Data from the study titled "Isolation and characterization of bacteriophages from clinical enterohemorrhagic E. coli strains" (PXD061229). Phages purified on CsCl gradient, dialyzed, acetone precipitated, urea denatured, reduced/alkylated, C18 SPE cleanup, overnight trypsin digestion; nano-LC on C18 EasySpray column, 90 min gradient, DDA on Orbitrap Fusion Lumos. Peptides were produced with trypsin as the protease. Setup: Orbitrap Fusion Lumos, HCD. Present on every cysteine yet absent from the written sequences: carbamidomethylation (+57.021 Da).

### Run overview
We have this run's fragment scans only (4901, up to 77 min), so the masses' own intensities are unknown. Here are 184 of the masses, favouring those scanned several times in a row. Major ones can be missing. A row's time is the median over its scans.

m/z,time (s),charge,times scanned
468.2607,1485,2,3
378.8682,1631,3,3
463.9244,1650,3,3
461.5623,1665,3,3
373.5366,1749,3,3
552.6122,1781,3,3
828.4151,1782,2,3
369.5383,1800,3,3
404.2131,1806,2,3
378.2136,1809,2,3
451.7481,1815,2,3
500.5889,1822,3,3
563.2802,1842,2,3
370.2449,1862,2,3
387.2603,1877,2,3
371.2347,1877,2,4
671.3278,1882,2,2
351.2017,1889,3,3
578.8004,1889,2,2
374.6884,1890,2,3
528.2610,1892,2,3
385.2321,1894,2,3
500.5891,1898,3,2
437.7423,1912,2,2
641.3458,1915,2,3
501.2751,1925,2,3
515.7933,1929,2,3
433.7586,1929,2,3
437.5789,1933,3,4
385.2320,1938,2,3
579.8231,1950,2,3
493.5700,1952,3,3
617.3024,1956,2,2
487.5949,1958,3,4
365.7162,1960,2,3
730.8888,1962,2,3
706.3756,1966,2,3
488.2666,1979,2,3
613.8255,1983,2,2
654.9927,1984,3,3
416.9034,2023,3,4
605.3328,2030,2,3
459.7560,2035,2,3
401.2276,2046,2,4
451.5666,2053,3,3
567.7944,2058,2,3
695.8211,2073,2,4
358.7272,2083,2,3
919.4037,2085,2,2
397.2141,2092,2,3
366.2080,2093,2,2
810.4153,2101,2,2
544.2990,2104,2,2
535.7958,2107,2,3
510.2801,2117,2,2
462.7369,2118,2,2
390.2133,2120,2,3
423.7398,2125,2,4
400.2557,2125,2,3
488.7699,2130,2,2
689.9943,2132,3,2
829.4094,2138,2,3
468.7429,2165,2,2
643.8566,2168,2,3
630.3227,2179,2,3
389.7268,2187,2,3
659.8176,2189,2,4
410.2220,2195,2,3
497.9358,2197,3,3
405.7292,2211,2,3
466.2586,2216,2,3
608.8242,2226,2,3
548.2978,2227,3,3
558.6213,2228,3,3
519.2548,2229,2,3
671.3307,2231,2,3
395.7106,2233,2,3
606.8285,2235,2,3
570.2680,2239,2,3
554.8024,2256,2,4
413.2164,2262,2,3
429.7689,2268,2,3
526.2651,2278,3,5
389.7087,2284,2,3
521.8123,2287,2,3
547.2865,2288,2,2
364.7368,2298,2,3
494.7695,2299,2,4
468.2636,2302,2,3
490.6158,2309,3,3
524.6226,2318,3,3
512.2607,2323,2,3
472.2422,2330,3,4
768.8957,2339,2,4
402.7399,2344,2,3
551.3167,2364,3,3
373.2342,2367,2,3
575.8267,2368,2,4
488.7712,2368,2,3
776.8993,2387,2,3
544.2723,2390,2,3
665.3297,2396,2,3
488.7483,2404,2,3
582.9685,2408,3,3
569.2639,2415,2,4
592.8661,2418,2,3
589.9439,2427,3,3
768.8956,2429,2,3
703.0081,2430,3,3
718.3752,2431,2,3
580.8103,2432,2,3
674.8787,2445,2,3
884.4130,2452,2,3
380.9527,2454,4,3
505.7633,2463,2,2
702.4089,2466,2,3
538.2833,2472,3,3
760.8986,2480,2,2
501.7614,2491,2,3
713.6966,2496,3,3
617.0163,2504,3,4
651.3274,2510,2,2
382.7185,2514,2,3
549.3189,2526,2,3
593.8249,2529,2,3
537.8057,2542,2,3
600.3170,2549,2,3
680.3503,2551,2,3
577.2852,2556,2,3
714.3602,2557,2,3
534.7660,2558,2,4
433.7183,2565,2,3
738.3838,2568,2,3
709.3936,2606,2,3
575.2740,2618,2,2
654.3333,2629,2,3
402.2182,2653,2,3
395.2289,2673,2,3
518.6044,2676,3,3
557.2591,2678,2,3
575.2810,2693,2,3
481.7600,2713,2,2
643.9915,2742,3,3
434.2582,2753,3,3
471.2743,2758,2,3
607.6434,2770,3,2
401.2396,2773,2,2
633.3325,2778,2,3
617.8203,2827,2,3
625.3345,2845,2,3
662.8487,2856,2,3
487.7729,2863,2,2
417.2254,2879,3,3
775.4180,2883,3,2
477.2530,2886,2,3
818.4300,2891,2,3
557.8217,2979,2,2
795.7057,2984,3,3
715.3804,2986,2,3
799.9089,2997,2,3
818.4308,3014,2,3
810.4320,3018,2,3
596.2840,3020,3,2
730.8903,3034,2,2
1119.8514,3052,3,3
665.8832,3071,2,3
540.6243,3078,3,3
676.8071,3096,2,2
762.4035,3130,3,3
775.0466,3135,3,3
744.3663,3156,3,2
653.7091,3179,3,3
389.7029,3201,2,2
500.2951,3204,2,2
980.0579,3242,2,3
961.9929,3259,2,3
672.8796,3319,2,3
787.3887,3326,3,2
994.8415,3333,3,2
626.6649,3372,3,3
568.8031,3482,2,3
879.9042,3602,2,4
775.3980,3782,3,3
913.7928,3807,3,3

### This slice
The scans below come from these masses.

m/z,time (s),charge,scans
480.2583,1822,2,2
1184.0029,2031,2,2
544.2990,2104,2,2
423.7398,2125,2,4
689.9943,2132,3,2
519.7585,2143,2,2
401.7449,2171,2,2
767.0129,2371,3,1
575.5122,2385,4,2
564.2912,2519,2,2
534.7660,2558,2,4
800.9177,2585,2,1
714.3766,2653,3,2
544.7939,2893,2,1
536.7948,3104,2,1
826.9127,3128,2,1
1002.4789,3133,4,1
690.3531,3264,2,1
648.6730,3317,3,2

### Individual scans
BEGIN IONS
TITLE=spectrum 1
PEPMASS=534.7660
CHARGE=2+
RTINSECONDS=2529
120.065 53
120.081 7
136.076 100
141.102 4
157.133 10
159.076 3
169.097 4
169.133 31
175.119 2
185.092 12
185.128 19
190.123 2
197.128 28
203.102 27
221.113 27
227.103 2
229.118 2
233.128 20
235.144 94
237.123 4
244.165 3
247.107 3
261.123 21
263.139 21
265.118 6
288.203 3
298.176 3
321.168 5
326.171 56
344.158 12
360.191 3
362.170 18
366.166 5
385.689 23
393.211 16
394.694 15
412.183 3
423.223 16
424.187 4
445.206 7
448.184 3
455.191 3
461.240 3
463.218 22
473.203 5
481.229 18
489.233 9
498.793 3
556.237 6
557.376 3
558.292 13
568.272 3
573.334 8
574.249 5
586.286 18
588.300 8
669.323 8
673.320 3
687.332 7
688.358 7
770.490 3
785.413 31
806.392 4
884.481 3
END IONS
Assigned peaks:
120.065 → y1
136.076 → immonium Y
169.133 → int(VP-28)
197.128 → int(VP)
203.102 → y2-18
221.113 → y2
227.103 → int(EP)
229.118 → int(VE)
233.128 → int(PY-28)
235.144 → a2
237.123 → int(YT-28)
247.107 → int(YT-18)
261.123 → int(PY)
263.139 → b2
265.118 → int(YT)
326.171 → int(PVE)
344.158 → int(PYT-18)
360.191 → b3
362.170 → int(PYT)
366.166 → y3-18
423.223 → int(PVEP)
463.218 → y4-18
481.229 → y4
489.233 → int(VEPY)
586.286 → int(PVEPY)
588.300 → b5
687.332 → int(PVEPYT)
806.392 → y7
Suggested sequence: YVPVEPYTT (almost certain, 98%)

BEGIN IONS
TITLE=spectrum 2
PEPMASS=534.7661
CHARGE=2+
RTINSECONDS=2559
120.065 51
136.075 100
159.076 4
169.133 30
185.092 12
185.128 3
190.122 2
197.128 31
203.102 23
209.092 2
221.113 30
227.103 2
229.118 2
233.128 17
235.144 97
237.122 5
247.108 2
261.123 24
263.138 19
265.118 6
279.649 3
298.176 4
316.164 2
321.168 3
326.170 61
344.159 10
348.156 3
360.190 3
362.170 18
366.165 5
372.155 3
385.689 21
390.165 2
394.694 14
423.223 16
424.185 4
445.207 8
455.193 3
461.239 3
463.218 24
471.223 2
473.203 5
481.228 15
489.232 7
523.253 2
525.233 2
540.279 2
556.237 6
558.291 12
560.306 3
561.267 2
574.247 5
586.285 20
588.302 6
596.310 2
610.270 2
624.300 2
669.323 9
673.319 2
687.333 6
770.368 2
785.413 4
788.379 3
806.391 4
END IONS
Same precursor as scan 1. Recurring here: scan 1's b2, b3, b5, y1, y2, y4 and y7.
Assigned peaks:
120.065 → y1
136.075 → immonium Y
169.133 → int(VP-28)
197.128 → int(VP)
203.102 → y2-18
209.092 → int(EP-18)
221.113 → y2
227.103 → int(EP)
229.118 → int(VE)
233.128 → int(PY-28)
235.144 → a2
237.122 → int(YT-28)
247.108 → int(YT-18)
261.123 → int(PY)
263.138 → b2
265.118 → int(YT)
326.170 → int(PVE)
344.159 → int(PYT-18)
360.190 → b3
362.170 → int(PYT)
366.165 → y3-18
372.155 → int(EPY-18)
390.165 → int(EPY)
423.223 → int(PVEP)
463.218 → y4-18
481.228 → y4
489.232 → int(VEPY)
560.306 → a5
586.285 → int(PVEPY)
588.302 → b5
610.270 → y5
687.333 → int(PVEPYT)
788.379 → y7-18
806.391 → y7
Suggested sequence: YVPVEPYTT (almost certain, 99%)

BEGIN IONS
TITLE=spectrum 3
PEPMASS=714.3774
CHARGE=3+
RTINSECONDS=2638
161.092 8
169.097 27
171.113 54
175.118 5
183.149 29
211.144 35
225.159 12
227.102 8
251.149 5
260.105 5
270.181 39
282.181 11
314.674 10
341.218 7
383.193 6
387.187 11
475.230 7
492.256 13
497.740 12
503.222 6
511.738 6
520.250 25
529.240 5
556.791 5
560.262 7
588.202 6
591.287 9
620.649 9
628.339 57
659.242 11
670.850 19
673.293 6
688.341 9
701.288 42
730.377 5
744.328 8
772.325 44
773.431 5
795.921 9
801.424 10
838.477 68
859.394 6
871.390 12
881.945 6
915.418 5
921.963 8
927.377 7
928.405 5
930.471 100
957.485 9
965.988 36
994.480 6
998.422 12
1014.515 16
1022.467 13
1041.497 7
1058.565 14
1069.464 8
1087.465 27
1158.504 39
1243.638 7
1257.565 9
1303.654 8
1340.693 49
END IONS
Assigned peaks:
169.097 → int(PA)
171.113 → int(VA)
175.118 → y1
183.149 → a2
211.144 → b2
251.149 → int(IH)
282.181 → b3
314.674 → y6^2
383.193 → int(PGDI)
503.222 → int(PGQGY)
520.250 → int(PGDIH)
620.649 → y18^3
628.339 → y6
670.850 → y13^2
730.377 → y14-18^2
773.431 → a8
795.921 → y15^2
801.424 → b8
838.477 → y8
881.945 → y17^2
921.963 → y18-17^2
930.471 → y18^2
957.485 → y19-17^2
965.988 → y19^2
1014.515 → y20^2
1058.565 → y10
1243.638 → y12
1340.693 → y13
Suggested sequence: LPAPGDIHPGQGYPLPGEVAR (almost certain, 99%)

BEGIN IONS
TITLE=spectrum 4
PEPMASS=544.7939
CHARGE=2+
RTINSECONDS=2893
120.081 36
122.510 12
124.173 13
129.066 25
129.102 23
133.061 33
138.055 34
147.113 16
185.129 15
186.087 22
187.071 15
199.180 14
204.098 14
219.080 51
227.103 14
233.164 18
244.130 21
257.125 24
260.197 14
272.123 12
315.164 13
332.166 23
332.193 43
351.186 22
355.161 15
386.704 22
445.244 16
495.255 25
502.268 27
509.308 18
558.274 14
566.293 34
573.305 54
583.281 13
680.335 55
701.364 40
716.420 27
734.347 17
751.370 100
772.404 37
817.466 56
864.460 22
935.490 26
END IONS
Assigned peaks:
133.061 → y1
186.087 → y2-18
187.071 → y2-17
204.098 → y2
219.080 → b2
257.125 → int(GAQ)
332.166 → b3
445.244 → b4
502.268 → b5
509.308 → b6-64
573.305 → b6
701.364 → b7
772.404 → b8
Suggested sequence: AM[+15.9949]LLGAQALAN (almost certain, 99%)

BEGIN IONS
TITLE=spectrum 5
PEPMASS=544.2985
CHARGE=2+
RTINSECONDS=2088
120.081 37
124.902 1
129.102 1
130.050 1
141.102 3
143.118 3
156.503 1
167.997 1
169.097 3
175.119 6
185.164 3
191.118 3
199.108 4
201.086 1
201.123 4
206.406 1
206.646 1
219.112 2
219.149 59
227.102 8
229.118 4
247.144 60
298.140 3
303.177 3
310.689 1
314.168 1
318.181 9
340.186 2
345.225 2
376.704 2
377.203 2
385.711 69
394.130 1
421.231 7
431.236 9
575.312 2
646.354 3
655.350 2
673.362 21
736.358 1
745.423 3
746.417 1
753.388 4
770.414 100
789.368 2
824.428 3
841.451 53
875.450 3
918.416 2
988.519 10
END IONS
Assigned peaks:
120.081 → immonium F
141.102 → int(AP-28)
169.097 → int(AP)
175.119 → y1
191.118 → int(FA-28)
199.108 → int(PE-28)
219.112 → int(FA)
219.149 → a2
227.102 → int(PE)
247.144 → b2
298.140 → int(APE)
303.177 → y2
318.181 → b3
340.186 → int(PEL)
376.704 → y6-18^2
385.711 → y6^2
421.231 → y7^2
431.236 → y3
655.350 → y5-18
673.362 → y5
753.388 → y6-17
770.414 → y6
824.428 → y7-17
841.451 → y7
988.519 → y8
Suggested sequence: VFAPELQQR (almost certain, 99%)

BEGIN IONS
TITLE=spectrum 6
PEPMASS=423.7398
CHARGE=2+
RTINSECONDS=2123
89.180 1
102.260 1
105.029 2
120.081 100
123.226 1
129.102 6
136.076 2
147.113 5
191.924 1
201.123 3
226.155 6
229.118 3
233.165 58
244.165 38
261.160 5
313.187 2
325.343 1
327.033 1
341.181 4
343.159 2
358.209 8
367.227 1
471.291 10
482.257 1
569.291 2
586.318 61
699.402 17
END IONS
Assigned peaks:
120.081 → immonium F
129.102 → y1-18
147.113 → y1
201.123 → int(ID-28)
226.155 → y2-18
229.118 → int(ID)
233.165 → a2
244.165 → y2
261.160 → b2
341.181 → y3-17
343.159 → int(DLN)
358.209 → y3
471.291 → y4
569.291 → y5-17
586.318 → y5
699.402 → y6
Suggested sequence: FIDLNPK (almost certain, 99%)

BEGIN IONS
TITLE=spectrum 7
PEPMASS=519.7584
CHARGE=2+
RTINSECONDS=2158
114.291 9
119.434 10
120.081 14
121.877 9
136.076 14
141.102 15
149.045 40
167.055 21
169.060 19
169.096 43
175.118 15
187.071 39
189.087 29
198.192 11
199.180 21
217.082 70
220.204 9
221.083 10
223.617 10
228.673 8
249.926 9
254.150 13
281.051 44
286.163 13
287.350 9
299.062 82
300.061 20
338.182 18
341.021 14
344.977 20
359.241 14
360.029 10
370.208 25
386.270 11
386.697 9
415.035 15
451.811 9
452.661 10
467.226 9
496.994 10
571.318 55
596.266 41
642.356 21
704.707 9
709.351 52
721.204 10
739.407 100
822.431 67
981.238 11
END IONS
Assigned peaks:
136.076 → immonium Y
175.118 → y1
189.087 → a2
217.082 → b2
338.182 → y2
467.226 → y3
596.266 → y4
709.351 → y5
822.431 → y6
Suggested sequence: SELLEEYR (almost certain, 99%)

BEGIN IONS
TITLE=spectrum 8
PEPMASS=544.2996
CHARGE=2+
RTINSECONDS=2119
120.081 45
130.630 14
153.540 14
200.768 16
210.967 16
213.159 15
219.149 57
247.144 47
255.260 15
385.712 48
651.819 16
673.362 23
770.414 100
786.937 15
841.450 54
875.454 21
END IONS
Same precursor as scan 5. The peaks in common include scan 5's b2, y5, y6, y6^2 and y7.
Assigned peaks:
120.081 → immonium F
219.149 → a2
247.144 → b2
385.712 → y6^2
673.362 → y5
770.414 → y6
841.450 → y7
Suggested sequence: VFAPELQQR (more likely than not, 75%)

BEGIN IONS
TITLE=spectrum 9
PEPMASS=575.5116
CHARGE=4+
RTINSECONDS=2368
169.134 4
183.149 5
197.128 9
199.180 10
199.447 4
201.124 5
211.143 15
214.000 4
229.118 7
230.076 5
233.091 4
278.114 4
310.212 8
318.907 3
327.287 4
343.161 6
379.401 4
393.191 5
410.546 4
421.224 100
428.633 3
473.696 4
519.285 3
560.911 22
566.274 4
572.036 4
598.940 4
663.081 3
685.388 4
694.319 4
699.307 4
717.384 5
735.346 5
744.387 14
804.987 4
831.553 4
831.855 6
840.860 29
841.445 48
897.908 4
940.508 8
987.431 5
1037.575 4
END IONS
Assigned peaks:
278.114 → b2
393.191 → y3
560.911 → y14^3
699.307 → y11^2
735.346 → y6
831.855 → y14-18^2
840.860 → y14^2
987.431 → y8
Suggested sequence: YNDIIPADHCLHDVQDMSR (highly likely, 85%)

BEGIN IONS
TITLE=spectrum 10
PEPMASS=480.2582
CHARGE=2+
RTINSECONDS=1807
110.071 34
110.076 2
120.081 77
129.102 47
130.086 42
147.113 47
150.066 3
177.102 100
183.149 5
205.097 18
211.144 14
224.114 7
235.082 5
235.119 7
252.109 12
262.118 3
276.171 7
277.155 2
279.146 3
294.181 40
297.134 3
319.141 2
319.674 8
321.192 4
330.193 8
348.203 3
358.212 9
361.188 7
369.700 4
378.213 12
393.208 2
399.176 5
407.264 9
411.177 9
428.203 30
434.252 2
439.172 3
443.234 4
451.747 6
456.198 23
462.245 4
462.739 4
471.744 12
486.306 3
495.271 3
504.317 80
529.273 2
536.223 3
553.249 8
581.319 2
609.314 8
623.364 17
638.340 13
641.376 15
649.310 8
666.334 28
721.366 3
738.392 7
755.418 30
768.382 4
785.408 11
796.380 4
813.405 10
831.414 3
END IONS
Assigned peaks:
110.071 → immonium H
120.081 → immonium F
129.102 → y1-18
130.086 → y1-17
147.113 → y1
177.102 → a2
183.149 → int(PL-28)
205.097 → b2
211.144 → int(PL)
224.114 → int(NH-28)
235.119 → int(HP)
252.109 → int(NH)
262.118 → int(FN)
276.171 → y2-18
277.155 → y2-17
294.181 → y2
319.141 → b3
321.192 → y5^2
348.203 → int(HPL)
358.212 → int(PLF)
369.700 → y6-17^2
378.213 → y6^2
399.176 → int(FNH)
407.264 → y3
428.203 → a4
439.172 → b4-17
443.234 → y7-17^2
451.747 → y7^2
456.198 → b4
462.245 → int(NHPL)
471.744 → p-17^2
486.306 → y4-18
495.271 → int(HPLF)
504.317 → y4
536.223 → b5-17
553.249 → b5
638.340 → a6
641.376 → y5
649.310 → b6-17
666.334 → b6
738.392 → y6-17
755.418 → y6
785.408 → a7
796.380 → b7-17
813.405 → b7
Suggested sequence: GFNHPLFK (almost certain, 99%)

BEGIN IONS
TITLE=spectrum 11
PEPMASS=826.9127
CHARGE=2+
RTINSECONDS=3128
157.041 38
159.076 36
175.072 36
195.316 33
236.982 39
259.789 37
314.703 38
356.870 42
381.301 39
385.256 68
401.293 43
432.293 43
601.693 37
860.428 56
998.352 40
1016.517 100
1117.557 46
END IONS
Assigned peaks:
385.256 → y3
860.428 → y7
1016.517 → y9
1117.557 → y10
Suggested sequence: LFM[+15.9949]QTGVSWSDPLR (highly likely, 90%)

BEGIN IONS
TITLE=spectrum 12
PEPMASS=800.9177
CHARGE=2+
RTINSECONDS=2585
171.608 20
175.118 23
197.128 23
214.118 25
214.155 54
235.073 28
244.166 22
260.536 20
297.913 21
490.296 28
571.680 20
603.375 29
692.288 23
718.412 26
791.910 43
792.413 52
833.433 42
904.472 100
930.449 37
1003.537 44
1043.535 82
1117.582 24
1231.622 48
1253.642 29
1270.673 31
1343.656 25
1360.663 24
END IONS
Assigned peaks:
175.118 → y1
214.118 → int(NV)
214.155 → a2
490.296 → y4
603.375 → y5
718.412 → y6
791.910 → p-18^2
792.413 → p-18^2 isotope
833.433 → y7
904.472 → y8
1003.537 → y9
1117.582 → y10
1231.622 → y11
Suggested sequence: QIQNNVADDLTTIR (almost certain, 99%)

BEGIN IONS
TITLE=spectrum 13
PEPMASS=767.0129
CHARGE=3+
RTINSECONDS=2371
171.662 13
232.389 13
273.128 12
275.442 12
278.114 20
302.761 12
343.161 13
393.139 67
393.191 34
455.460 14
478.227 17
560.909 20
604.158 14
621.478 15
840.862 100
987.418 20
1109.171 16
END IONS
The same neutral mass as scan 9, at another charge and at about the same time. Recurring here: that scan's b2, y3 and y14^2.
Assigned peaks:
278.114 → b2
343.161 → int(NDI)
393.139 → b3
393.191 → y3
840.862 → y14^2
Suggested sequence: YNDIIPADHCLHDVQDMSR (highly likely, 90%)

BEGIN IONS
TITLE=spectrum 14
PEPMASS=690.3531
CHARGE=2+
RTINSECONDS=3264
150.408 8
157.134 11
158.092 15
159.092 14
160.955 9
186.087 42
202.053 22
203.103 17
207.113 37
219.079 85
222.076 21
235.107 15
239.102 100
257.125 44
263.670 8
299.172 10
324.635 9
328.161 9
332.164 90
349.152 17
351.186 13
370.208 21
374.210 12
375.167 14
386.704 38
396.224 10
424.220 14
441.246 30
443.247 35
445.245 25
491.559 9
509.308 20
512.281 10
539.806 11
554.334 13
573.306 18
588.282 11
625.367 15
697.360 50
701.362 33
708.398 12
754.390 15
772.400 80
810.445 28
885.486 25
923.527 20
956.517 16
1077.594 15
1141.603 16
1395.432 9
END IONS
Compared with scan 4, this peptide measures about 291.12 Da heavier. Shared peaks include that scan's b2, b3, b4, b6, b7 and b8.
Assigned peaks:
158.092 → int(AN-28)
186.087 → int(AN)
207.113 → int(AY-28)
219.079 → b2
235.107 → int(AY)
239.102 → y2
257.125 → int(GAQ)
299.172 → int(LAN)
328.161 → int(GAQA)
332.164 → b3
349.152 → int(NAY)
370.208 → int(LGAQ)
374.210 → int(M[+15.9949]LL)
445.245 → b4
509.308 → b6-64
573.306 → b6
701.362 → b7
708.398 → b8-64
754.390 → b8-18
772.400 → b8
885.486 → b9
956.517 → b10
1141.603 → b12
Suggested sequence: AM[+15.9949]LLGAQALANAYG (almost certain, 99%)

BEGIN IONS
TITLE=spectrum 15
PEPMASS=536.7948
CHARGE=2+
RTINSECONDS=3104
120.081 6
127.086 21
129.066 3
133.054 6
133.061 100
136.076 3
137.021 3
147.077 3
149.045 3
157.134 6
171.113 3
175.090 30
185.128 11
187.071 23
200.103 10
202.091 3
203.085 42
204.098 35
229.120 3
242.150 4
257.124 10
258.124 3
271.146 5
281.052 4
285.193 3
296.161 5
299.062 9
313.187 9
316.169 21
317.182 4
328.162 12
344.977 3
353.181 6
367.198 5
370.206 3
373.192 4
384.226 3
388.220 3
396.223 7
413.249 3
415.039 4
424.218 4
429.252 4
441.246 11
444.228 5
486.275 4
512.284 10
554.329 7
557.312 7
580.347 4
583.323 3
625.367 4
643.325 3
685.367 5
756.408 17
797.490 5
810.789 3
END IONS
Relative to scan 4, this peptide measures about 16.00 Da lighter. Shared peaks include scan 4's y1 and y2. Shifted by that mass: that scan's b2 to 203.085, b3 to 316.169, b4 to 429.252, b5 to 486.275, b6 to 557.312.
Assigned peaks:
129.066 → int(GA)
133.061 → y1
157.134 → int(AL-28)
171.113 → int(LG)
175.090 → a2
185.128 → int(AL)
187.071 → y2-17
200.103 → int(AQ)
203.085 → b2
204.098 → y2
242.150 → int(LGA)
257.124 → int(GAQ)
313.187 → int(QAL)
316.169 → b3
317.182 → y3
328.162 → int(GAQA)
370.206 → y4-18
384.226 → int(AQAL)
388.220 → y4
429.252 → b4
486.275 → b5
557.312 → b6
685.367 → b7
756.408 → b8
Suggested sequence: AMLLGAQALAN (almost certain, 99%)

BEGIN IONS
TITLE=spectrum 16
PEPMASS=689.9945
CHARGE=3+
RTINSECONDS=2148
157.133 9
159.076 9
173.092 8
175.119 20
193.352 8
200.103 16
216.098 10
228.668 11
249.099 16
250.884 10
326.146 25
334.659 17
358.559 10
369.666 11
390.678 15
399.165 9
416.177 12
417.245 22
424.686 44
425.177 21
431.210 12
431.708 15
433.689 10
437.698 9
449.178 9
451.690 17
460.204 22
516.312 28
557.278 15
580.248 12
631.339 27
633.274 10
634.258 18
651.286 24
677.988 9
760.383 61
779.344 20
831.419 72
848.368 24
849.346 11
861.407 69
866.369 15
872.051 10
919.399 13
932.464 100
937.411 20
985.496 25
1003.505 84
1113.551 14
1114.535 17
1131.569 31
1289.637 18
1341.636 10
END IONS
Assigned peaks:
159.076 → int(SA)
173.092 → int(AT)
175.119 → y1
200.103 → int(AQ)
216.098 → int(QS)
249.099 → b2-17
326.146 → b6^2
417.245 → y3
424.686 → b8-18^2
425.177 → b8-17^2
433.689 → b8^2
449.178 → b4-17
460.204 → b9-18^2
516.312 → y4
557.278 → y10-18^2
580.248 → b5
631.339 → y5
633.274 → b6-18
634.258 → b6-17
651.286 → b6
760.383 → y6
779.344 → b7
831.419 → y7
848.368 → b8-18
849.346 → b8-17
866.369 → b8
919.399 → b9-18
932.464 → y8
937.411 → b9
985.496 → y9-18
1003.505 → y9
1113.551 → y10-18
1114.535 → y10-17
1131.569 → y10
1289.637 → y12
Suggested sequence: QHAENAQSAQATAEDVLER (almost certain, 99%)

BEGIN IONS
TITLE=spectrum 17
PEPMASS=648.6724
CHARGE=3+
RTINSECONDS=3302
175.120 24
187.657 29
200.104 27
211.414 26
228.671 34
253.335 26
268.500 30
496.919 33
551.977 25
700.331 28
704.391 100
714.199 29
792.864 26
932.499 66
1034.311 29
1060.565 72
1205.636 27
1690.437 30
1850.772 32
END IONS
Assigned peaks:
175.120 → y1
200.104 → b2
700.331 → b7
704.391 → y6
932.499 → y8
1060.565 → y9
Suggested sequence: AQSPSTQAIQDLSESLIR (highly likely, 90%)

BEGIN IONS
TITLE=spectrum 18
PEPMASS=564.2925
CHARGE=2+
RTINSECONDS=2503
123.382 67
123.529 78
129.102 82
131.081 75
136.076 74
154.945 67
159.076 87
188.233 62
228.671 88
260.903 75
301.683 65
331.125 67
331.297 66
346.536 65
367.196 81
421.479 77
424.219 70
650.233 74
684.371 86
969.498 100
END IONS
Assigned peaks:
129.102 → y1-18
131.081 → a2
136.076 → immonium Y
159.076 → b2
331.125 → b4
367.196 → y3
424.219 → y4
684.371 → y6
969.498 → y9
Suggested sequence: ASGDIFIGYGK (highly likely, 85%)

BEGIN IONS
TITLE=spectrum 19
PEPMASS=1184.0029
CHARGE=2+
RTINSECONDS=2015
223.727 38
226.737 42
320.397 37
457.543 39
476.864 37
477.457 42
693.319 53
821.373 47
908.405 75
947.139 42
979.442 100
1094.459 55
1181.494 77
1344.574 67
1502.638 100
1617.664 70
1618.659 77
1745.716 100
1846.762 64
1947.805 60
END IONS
Assigned peaks:
693.319 → y6
821.373 → y8
908.405 → y9
979.442 → y10
1094.459 → y11
1181.494 → y12
1344.574 → y13
1502.638 → y15
1617.664 → y16
1618.659 → y16 isotope
1745.716 → y18
1846.762 → y19
1947.805 → y20
Suggested sequence: GGSAFTTGADGTYSDASGASENSTR (almost certain, 99%)

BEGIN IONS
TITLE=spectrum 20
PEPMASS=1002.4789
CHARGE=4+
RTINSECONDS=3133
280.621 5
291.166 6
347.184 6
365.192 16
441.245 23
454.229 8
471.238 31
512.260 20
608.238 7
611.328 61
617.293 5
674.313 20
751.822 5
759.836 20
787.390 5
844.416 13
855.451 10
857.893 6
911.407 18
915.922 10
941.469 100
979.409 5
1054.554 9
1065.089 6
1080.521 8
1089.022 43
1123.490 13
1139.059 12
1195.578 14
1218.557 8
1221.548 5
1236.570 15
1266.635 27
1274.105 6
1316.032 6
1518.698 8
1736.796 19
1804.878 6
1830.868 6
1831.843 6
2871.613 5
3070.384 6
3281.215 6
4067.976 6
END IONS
Assigned peaks:
291.166 → y3
347.184 → b3-18
365.192 → b3
441.245 → int(PTNK)
454.229 → y4
471.238 → y9^2
512.260 → b4
608.238 → int(PFM[+15.9949]TD)
611.328 → b5
617.293 → y5
674.313 → y6
759.836 → b13^2
787.390 → y7
844.416 → y8
855.451 → b7
915.922 → b16^2
941.469 → y9
1054.554 → y10
1089.022 → y20^2
1195.578 → y22^2
1218.557 → b10
1266.635 → y12
1736.796 → y16
Suggested sequence: NIHFVPFM[+15.9949]TDENGVNVPTNKPEEDPDIPGIGYYGSK (almost certain, 99%)

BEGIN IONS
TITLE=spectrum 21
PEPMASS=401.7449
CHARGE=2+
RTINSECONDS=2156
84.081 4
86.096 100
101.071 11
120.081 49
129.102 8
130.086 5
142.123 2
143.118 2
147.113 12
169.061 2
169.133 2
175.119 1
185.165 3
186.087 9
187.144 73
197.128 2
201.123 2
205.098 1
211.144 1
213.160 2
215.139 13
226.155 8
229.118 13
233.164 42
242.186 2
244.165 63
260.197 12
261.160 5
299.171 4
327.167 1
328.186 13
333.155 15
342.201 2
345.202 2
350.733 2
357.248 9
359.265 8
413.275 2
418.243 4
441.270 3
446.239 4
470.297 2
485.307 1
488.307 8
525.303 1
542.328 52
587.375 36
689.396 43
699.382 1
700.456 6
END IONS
Assigned peaks:
84.081 → immonium K-17
86.096 → immonium L/I
101.071 → immonium Q
120.081 → immonium F
129.102 → y1-18
130.086 → y1-17
147.113 → y1
186.087 → int(GQ)
205.098 → int(FG)
211.144 → int(LP)
226.155 → y2-18
233.164 → a2
244.165 → y2
261.160 → b2
299.171 → int(GQL)
333.155 → int(FGQ)
345.202 → y6^2
357.248 → y3
418.243 → a4
446.239 → b4
485.307 → y4
525.303 → y5-17
542.328 → y5
689.396 → y6
Suggested sequence: LFGQLPK (almost certain, 99%)

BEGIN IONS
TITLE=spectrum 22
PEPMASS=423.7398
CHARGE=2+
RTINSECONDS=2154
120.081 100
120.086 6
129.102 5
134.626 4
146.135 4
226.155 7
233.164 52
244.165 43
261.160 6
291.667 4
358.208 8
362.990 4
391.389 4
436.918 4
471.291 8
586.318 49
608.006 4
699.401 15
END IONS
Same precursor as scan 6. The peaks in common include that scan's b2, y2, y3, y4, y5 and y6.
Assigned peaks:
120.081 → immonium F
129.102 → y1-18
226.155 → y2-18
233.164 → a2
244.165 → y2
261.160 → b2
358.208 → y3
471.291 → y4
586.318 → y5
699.401 → y6
Suggested sequence: FIDLNPK (highly likely, 95%)

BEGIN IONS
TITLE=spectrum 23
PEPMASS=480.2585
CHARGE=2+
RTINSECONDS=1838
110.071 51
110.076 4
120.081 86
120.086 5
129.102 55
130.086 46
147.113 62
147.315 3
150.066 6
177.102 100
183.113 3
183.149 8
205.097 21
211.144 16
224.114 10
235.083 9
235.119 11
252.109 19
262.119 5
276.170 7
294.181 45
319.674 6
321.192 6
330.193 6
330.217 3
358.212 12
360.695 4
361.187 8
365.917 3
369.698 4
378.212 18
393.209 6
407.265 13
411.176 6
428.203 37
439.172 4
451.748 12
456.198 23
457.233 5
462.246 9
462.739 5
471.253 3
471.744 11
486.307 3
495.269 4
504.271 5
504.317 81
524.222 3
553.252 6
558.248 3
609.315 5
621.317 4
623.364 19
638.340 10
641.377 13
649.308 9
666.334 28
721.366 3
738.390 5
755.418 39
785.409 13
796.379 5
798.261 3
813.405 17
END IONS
The same precursor as scan 10. Recurring here: that scan's y2, y3, y4, y5, y5^2, y6, y6^2 and y7^2.
Assigned peaks:
110.071 → immonium H
120.081 → immonium F
129.102 → y1-18
130.086 → y1-17
147.113 → y1
177.102 → a2
183.149 → int(PL-28)
205.097 → b2
211.144 → int(PL)
224.114 → int(NH-28)
235.119 → int(HP)
252.109 → int(NH)
262.119 → int(FN)
276.170 → y2-18
294.181 → y2
321.192 → y5^2
358.212 → int(PLF)
369.698 → y6-17^2
378.212 → y6^2
407.265 → y3
428.203 → a4
439.172 → b4-17
451.748 → y7^2
456.198 → b4
462.246 → int(NHPL)
471.253 → p-18^2
471.744 → p-17^2
486.307 → y4-18
495.269 → int(HPLF)
504.317 → y4
553.252 → b5
638.340 → a6
641.377 → y5
649.308 → b6-17
666.334 → b6
738.390 → y6-17
755.418 → y6
785.409 → a7
796.379 → b7-17
813.405 → b7
Suggested sequence: GFNHPLFK (almost certain, 99%)

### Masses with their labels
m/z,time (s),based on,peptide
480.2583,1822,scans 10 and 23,GFNHPLFK
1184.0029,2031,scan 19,GGSAFTTGADGTYSDASGASENSTR
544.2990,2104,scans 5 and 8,VFAPELQQR
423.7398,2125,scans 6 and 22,FIDLNPK
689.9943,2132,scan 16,QHAENAQSAQATAEDVLER
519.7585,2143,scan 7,SELLEEYR
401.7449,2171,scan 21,LFGQLPK
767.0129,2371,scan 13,YNDIIPADHCLHDVQDMSR
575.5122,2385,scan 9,YNDIIPADHCLHDVQDMSR
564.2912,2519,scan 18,ASGDIFIGYGK
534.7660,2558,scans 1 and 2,YVPVEPYTT
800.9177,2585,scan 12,QIQNNVADDLTTIR
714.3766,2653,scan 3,LPAPGDIHPGQGYPLPGEVAR
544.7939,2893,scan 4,AM[+15.9949]LLGAQALAN
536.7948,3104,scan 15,AMLLGAQALAN
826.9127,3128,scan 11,LFM[+15.9949]QTGVSWSDPLR
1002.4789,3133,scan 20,NIHFVPFM[+15.9949]TDENGVNVPTNKPEEDPDIPGIGYYGSK
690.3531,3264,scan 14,AM[+15.9949]LLGAQALANAYG
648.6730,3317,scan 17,AQSPSTQAIQDLSESLIR